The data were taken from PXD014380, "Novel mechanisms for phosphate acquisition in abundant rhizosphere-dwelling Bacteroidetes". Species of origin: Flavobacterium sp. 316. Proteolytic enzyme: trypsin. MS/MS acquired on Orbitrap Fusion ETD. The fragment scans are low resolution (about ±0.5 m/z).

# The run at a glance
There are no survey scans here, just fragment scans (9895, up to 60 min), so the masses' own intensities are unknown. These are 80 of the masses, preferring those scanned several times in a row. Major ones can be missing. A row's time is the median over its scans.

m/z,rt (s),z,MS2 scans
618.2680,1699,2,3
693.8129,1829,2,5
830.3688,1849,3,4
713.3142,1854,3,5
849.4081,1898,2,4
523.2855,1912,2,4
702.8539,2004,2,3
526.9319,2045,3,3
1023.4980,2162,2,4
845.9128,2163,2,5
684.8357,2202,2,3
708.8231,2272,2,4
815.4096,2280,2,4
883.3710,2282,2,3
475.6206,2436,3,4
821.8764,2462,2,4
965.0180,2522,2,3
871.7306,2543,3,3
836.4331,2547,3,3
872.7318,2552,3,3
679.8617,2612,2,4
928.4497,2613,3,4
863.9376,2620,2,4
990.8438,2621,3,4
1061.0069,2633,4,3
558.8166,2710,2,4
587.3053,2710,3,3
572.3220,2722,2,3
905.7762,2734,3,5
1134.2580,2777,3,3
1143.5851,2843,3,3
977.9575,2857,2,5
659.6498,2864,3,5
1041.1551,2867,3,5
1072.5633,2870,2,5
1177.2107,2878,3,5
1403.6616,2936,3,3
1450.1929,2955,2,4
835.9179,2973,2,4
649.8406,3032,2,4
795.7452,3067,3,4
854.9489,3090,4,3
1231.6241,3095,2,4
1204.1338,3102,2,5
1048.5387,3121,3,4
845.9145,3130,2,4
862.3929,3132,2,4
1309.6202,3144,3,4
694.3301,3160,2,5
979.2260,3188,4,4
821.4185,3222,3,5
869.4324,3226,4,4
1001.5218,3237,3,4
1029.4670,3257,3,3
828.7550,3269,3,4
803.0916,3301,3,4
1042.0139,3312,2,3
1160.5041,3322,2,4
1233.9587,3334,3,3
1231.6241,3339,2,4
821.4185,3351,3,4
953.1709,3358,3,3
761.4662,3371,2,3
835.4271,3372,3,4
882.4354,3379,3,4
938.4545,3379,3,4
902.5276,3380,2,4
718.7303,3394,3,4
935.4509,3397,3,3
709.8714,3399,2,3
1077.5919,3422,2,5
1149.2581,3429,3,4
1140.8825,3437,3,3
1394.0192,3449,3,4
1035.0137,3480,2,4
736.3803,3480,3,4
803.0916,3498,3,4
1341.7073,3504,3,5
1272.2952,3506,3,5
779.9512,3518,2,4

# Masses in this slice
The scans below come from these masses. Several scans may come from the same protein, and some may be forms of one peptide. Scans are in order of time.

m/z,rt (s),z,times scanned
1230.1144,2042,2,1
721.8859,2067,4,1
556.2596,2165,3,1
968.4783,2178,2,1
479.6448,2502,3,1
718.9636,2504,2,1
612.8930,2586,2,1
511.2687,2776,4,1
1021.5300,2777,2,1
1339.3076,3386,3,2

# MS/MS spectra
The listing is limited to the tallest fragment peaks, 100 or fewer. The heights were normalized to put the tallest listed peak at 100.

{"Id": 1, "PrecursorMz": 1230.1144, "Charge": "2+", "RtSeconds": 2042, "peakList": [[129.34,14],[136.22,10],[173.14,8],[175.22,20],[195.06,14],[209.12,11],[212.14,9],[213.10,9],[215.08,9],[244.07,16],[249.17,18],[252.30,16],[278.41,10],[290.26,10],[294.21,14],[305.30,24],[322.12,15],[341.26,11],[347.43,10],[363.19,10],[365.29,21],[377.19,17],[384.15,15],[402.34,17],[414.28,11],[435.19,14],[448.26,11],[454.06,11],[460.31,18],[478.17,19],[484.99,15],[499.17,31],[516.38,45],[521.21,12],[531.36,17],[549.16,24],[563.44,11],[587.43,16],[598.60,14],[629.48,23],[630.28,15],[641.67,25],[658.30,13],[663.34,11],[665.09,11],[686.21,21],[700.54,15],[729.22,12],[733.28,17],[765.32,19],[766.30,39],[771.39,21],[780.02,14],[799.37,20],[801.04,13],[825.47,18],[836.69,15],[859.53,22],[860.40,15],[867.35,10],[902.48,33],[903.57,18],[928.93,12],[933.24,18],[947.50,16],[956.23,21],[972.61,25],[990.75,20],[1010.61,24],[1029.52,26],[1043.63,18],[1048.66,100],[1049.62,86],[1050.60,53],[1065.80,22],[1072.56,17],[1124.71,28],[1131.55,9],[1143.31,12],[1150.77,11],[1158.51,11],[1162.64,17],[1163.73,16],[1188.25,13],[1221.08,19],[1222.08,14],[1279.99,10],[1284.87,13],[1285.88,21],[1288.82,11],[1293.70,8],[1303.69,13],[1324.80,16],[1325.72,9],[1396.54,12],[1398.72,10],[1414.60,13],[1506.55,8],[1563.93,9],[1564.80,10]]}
Best hit: NPEHAHLFNDKINYHINPTGK - 99%
Fragment matches: 136.22 imm(Y), 195.06 b2-NH3, 212.14 b2, 305.30 y3, 341.26 b3, 402.34 y4, 460.31 b4-H2O, 478.17 b4, 499.17 y5-NH3, 516.38 y5, 521.21 a5, 531.36 b5-H2O, 549.16 b5, 629.48 y6, 658.30 a6, 686.21 b6, 766.30 y7, 771.39 a7, 799.37 b7, 956.23 y16++, 1043.63 y9, 1124.71 y19++, 1158.51 b10-NH3, 1221.08 precursor-H2O++, 1284.87 y11, 1303.69 b11, 1398.72 b12-H2O

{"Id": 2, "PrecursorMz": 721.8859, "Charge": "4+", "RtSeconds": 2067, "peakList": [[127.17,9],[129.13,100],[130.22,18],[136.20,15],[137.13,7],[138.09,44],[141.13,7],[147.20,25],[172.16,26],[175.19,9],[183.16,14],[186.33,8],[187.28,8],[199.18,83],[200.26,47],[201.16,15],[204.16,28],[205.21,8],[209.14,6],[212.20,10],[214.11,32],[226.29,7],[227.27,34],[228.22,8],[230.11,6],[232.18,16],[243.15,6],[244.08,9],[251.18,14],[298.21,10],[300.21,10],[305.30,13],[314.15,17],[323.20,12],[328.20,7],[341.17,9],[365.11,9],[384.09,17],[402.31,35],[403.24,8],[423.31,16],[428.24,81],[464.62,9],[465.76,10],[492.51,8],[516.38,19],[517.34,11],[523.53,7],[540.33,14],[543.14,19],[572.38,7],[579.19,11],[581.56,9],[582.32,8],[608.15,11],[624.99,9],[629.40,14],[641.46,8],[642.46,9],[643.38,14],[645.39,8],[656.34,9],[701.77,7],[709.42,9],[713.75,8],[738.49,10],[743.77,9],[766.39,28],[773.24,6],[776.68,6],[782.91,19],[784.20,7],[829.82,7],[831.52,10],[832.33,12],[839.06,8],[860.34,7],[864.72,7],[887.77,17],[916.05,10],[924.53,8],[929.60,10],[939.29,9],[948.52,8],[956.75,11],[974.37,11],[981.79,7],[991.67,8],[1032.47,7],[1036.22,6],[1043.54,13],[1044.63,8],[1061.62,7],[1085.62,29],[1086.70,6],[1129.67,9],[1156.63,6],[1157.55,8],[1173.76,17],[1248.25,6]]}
Compared with scan 1, the neutral mass is about 425.30 Da heavier. Recurring here: that scan's y3, y4, y5, y6, y7 and y9.
Best hit: IIAKNPEHAHLFNDKINYHINPTGK - 99%
Fragment matches: 129.13 y1-H2O, 136.20 imm(Y), 147.20 y1, 199.18 a2, 204.16 y2, 209.14 b2-H2O, 214.11 b4++, 227.27 b2, 298.21 b3, 305.30 y3, 402.31 y4, 403.24 y4 isotope, 516.38 y5, 540.33 b5, 629.40 y6, 738.49 a7, 743.77 b13++, 766.39 y7, 887.77 y15++, 929.60 y8, 991.67 y17++, 1043.54 y9, 1044.63 y9 isotope, 1156.63 y10

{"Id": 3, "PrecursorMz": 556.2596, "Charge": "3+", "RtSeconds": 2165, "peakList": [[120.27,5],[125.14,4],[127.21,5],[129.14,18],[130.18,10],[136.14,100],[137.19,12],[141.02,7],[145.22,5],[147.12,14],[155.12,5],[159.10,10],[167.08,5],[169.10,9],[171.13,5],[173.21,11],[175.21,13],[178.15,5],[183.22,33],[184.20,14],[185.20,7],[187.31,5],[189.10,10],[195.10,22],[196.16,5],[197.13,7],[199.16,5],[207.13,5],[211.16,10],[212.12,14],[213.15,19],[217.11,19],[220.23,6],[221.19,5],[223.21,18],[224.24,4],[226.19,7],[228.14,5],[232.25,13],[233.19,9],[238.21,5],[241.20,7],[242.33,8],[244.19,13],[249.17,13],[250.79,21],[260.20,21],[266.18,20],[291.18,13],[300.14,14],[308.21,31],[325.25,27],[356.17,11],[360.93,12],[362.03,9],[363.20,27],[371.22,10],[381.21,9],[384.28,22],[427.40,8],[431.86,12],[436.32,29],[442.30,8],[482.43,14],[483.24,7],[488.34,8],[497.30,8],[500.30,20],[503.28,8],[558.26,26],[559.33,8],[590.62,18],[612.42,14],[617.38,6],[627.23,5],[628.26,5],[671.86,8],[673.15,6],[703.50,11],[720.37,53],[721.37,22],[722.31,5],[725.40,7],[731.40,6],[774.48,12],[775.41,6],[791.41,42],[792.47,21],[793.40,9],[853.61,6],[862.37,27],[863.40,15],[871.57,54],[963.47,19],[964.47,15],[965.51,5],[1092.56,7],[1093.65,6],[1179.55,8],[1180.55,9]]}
Best hit: NPIYSETAAYGHMGR - 99%
Fragment matches: 136.14 imm(Y), 175.21 y1, 195.10 b2-NH3, 212.12 b2, 232.25 y2, 250.79 y4++, 308.21 b3-NH3, 325.25 b3, 360.93 y6++, 363.20 y3, 431.86 y8++, 482.43 y9++, 488.34 b4, 500.30 y4, 558.26 b5-NH3, 559.33 b5-NH3 isotope, 590.62 y11++, 671.86 y12++, 720.37 y6, 721.37 y6 isotope, 791.41 y7, 792.47 y7 isotope, 862.37 y8, 863.40 y8 isotope, 963.47 y9, 1179.55 y11

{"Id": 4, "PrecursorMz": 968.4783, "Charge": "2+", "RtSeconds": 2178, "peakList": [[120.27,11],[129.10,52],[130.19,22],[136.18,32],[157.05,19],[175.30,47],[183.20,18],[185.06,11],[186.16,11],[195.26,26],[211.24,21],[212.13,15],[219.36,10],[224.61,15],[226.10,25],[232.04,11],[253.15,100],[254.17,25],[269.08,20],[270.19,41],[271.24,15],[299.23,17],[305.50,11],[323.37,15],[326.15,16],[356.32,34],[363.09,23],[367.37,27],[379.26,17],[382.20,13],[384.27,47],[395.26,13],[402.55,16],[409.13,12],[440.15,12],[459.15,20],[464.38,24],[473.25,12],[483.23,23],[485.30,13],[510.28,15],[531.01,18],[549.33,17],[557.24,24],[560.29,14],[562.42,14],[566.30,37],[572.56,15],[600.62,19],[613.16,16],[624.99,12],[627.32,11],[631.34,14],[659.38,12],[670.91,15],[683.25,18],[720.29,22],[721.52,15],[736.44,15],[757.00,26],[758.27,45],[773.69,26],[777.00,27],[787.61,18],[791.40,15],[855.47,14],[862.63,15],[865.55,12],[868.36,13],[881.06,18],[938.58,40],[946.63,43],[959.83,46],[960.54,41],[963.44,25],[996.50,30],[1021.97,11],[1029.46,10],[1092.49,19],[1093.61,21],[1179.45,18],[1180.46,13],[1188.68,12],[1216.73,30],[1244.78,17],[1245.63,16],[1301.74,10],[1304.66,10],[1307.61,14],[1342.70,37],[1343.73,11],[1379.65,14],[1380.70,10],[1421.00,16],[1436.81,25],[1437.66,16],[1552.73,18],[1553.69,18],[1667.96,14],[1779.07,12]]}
Relative to scan 3, the neutral mass is about 269.19 Da heavier. Recurring here: that scan's y1, y2, y3, y6, y7, y8, y9 and y11.
Best hit: LRNPIYSETAAYGHMGR - 99%
Fragment matches: 136.18 imm(Y), 175.30 y1, 232.04 y2, 253.15 b2-NH3, 270.19 b2, 356.32 a3, 363.09 y3, 367.37 b3-NH3, 384.27 b3, 464.38 b4-NH3, 483.23 y4-NH3, 557.24 y5, 720.29 y6, 777.00 y14++, 791.40 y7, 862.63 y8, 959.83 precursor-H2O++, 963.44 y9, 1092.49 y10, 1179.45 y11, 1180.46 y11 isotope, 1216.73 b11, 1342.70 y12, 1343.73 y12 isotope, 1379.65 b12, 1380.70 b12 isotope, 1436.81 b13, 1437.66 b13 isotope, 1552.73 y14, 1553.69 y14 isotope

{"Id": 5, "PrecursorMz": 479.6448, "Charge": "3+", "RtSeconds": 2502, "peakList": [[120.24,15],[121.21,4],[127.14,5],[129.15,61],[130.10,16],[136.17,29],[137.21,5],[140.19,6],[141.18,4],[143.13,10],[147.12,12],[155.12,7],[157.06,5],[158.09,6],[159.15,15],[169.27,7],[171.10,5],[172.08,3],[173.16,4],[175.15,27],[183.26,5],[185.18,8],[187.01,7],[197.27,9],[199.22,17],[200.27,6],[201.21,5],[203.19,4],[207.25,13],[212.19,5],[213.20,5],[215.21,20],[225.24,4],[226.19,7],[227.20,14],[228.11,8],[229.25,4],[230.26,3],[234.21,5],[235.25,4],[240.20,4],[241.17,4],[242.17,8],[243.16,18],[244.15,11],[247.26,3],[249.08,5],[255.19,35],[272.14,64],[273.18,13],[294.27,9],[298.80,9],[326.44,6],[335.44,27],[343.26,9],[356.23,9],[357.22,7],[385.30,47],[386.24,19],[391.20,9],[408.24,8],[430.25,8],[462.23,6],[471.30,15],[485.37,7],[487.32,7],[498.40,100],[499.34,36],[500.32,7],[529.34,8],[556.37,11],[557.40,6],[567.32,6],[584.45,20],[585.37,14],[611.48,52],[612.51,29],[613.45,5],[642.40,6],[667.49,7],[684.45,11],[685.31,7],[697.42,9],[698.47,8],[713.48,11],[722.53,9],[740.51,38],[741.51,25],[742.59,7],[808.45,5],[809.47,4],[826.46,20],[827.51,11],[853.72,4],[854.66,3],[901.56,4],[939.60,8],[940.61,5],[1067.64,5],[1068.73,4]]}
Best hit: IKKDIIEILVPR - 85%; alternatively other - 15%
Fragment matches: 175.15 y1, 242.17 b2, 243.16 b4++ or y4++, 255.19 y2-NH3, 272.14 y2, 356.23 b6++, 485.37 b4, 1067.64 y9

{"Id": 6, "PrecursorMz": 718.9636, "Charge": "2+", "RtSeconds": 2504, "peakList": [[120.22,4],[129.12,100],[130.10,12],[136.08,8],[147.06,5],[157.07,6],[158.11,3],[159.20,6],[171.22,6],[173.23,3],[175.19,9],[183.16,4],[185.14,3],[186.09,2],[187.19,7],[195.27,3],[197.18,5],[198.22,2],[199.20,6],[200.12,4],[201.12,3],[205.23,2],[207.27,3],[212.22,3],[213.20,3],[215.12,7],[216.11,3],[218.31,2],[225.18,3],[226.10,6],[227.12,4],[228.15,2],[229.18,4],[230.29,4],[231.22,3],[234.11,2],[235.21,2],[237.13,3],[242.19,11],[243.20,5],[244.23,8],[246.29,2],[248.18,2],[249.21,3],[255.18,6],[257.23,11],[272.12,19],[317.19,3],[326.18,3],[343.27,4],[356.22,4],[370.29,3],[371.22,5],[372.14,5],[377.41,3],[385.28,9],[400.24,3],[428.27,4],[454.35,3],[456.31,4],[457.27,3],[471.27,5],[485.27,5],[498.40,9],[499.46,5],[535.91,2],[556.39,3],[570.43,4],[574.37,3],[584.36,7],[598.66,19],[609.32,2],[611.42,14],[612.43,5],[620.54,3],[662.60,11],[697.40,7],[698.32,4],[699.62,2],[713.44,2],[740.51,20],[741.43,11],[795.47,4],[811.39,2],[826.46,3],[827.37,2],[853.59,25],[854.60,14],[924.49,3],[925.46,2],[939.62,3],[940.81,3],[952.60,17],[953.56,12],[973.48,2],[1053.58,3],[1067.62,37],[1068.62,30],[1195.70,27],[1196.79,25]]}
The same neutral mass as scan 5, at another charge and at about the same time. The peaks in common include that scan's b2, b4, y1, y2 and y9.
Best hit: IKKDIIEILVPR - 99%
Fragment matches: 157.07 y1-H2O, 175.19 y1, 225.18 b2-NH3, 242.19 b2, 255.18 y2-NH3, 272.12 y2, 370.29 b3, 371.22 y3, 485.27 b4, 570.43 a5, 598.66 y10++, 662.60 y11++, 952.60 y8, 1067.62 y9, 1068.62 y9 isotope, 1195.70 y10, 1196.79 y10 isotope

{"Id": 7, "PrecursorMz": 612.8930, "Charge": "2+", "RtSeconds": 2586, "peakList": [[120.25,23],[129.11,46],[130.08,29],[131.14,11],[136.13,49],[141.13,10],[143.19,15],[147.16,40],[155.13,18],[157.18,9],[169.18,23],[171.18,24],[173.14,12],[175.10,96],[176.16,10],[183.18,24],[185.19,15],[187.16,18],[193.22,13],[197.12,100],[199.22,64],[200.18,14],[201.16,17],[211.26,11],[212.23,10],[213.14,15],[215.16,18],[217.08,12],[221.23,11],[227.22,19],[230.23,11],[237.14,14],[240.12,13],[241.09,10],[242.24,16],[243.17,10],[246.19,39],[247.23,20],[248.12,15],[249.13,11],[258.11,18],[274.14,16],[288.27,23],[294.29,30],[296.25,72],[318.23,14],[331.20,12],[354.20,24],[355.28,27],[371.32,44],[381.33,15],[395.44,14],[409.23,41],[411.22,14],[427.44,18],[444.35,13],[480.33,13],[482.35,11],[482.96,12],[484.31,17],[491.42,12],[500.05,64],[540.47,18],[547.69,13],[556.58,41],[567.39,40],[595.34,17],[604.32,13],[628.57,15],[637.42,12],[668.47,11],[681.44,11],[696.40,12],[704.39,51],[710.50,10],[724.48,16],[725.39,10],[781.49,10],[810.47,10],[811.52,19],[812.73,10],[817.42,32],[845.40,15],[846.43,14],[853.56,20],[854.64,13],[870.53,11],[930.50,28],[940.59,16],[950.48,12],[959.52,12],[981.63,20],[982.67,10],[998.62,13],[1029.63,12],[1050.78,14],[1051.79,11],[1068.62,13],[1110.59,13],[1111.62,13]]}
Best hit: LLQELAILRR - 99%
Fragment matches: 175.10 y1, 199.22 a2, 227.22 b2, 331.20 y2, 355.28 b3, 371.32 y6++, 444.35 y3, 484.31 b4, 500.05 y8++, 556.58 y9++, 628.57 y5, 668.47 b6, 781.49 b7, 870.53 y7, 998.62 y8, 1050.78 b9, 1051.79 b9 isotope, 1111.62 y9

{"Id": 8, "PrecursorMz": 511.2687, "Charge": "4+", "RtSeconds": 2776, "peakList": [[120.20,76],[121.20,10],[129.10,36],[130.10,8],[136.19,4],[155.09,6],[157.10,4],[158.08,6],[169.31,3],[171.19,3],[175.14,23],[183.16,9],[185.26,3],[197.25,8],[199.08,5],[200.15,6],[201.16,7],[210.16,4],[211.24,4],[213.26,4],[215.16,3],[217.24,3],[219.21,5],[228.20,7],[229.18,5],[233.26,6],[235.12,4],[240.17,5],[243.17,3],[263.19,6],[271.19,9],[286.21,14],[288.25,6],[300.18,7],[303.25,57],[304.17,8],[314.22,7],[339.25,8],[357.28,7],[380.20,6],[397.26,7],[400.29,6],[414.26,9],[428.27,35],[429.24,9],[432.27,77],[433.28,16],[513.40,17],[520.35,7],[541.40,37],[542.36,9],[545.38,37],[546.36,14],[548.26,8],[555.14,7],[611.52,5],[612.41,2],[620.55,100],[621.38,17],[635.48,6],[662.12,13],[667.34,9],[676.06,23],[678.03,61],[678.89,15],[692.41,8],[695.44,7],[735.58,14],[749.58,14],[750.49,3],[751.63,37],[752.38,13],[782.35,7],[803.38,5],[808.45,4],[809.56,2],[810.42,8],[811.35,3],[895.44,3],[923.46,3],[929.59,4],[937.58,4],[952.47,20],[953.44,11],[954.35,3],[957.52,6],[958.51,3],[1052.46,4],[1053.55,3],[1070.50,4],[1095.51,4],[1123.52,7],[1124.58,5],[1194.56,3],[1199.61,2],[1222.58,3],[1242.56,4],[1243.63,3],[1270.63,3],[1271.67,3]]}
Best hit: KVEAIFDMRPYFIEQR - 99%
Fragment matches: 120.20 imm(F), 136.19 imm(Y), 157.10 y1-H2O, 175.14 y1, 210.16 b2-H2O, 228.20 b2, 271.19 b5++, 286.21 y2-NH3, 303.25 y2, 339.25 b3-H2O, 357.28 b3, 414.26 y3-H2O or y9+++, 428.27 b4, 429.24 b4 isotope, 432.27 y3, 433.28 y3 isotope, 513.40 a5, 541.40 b5, 542.36 b5 isotope, 545.38 y4, 546.36 y4 isotope, 620.55 y9++, 676.06 b11++, 678.03 y10++, 692.41 y5, 749.58 b12++, 751.63 y11++, 803.38 b7, 952.47 y7, 953.44 y7 isotope, 957.52 y15++

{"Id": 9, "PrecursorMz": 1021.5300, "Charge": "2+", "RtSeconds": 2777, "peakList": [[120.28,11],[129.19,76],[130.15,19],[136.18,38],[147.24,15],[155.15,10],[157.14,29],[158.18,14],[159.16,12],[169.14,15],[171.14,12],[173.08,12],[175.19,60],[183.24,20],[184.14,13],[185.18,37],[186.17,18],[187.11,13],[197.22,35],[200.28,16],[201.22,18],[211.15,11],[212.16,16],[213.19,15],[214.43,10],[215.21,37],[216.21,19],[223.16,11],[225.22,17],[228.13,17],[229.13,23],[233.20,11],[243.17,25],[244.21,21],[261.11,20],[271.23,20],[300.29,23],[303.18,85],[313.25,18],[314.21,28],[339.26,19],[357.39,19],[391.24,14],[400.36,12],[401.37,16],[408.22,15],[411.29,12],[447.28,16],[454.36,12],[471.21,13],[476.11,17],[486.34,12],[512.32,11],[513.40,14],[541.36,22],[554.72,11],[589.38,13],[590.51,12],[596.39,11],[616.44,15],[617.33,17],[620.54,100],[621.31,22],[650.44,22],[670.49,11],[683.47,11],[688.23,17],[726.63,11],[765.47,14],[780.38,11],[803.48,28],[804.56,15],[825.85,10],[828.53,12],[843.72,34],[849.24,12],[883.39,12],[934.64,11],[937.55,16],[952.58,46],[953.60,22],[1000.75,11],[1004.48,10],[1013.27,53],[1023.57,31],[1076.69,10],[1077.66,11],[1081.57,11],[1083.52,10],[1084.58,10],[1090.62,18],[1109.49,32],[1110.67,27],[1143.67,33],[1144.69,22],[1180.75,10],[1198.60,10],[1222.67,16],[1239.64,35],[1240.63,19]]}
The same neutral mass as scan 8, in a different charge state and at about the same time. Recurring here: scan 8's b2, b3, b5, b7, y1, y2, y7 and y9++.
Best hit: KVEAIFDMRPYFIEQR - 99%
Fragment matches: 136.18 imm(Y), 157.14 y1-H2O, 175.19 y1, 200.28 a2, 211.15 b2-NH3, 228.13 b2, 303.18 y2, 339.26 b3-H2O, 357.39 b3, 400.36 a4, 411.29 b4-NH3, 513.40 a5, 541.36 b5, 620.54 y9++, 670.49 b6-H2O, 803.48 b7, 804.56 b7 isotope, 843.72 y13++, 952.58 y7, 953.60 y7 isotope, 1090.62 b9, 1222.67 y9-NH3, 1239.64 y9, 1240.63 y9 isotope

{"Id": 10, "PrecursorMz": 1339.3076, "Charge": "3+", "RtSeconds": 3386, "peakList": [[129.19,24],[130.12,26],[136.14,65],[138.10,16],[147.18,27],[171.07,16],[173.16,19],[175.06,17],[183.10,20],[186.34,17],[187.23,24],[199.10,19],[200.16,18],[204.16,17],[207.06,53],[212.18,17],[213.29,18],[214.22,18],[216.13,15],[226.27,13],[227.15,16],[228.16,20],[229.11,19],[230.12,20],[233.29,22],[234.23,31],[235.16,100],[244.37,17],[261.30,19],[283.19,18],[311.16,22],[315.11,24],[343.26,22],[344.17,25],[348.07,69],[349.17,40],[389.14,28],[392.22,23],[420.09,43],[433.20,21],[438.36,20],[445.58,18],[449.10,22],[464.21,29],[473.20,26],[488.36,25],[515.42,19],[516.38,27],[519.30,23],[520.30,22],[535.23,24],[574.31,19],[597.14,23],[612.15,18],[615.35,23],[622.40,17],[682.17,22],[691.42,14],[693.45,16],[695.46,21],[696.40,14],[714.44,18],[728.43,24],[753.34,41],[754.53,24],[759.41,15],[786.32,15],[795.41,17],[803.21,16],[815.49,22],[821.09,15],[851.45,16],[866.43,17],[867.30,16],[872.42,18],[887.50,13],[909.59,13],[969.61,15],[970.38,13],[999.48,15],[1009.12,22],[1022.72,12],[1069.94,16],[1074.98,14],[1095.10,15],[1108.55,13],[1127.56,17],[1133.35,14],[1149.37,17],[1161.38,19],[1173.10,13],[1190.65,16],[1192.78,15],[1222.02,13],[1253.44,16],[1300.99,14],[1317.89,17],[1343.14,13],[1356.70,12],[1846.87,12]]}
Best hit: AYLFTSESVSEGHPDKVADQISDALIDNFLAFDADSK - 90%
Fragment matches: 129.19 y1-H2O, 130.12 y1-NH3, 136.14 imm(Y), 147.18 y1, 207.06 a2, 216.13 y2-H2O, 234.23 y2, 235.16 b2, 348.07 b3, 420.09 y4, 535.23 y5, 682.17 y6, 753.34 y7, 754.53 y7 isotope, 866.43 y8, 1127.56 y10

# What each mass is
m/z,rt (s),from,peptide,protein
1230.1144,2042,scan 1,NPEHAHLFNDKINYHINPTGK,metK
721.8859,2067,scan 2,IIAKNPEHAHLFNDKINYHINPTGK,metK
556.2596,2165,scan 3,NPIYSETAAYGHMGR,metK
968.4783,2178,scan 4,LRNPIYSETAAYGHMGR,metK
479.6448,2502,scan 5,IKKDIIEILVPR,a variant or close relative of metK
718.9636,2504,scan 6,IKKDIIEILVPR,a variant or close relative of metK
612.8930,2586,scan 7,LLQELAILRR,metK
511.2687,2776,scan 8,KVEAIFDMRPYFIEQR,metK
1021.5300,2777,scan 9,KVEAIFDMRPYFIEQR,metK
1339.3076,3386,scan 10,AYLFTSESVSEGHPDKVADQISDALIDNFLAFDADSK,metK

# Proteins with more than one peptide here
- Scans 1, 2, 3, 4, 5, 6, 7, 8, 9 and 10: 8 peptides of S-adenosylmethionine synthase (metK, A0A444W366, Flavobacterium anhuiense) or of its close relatives.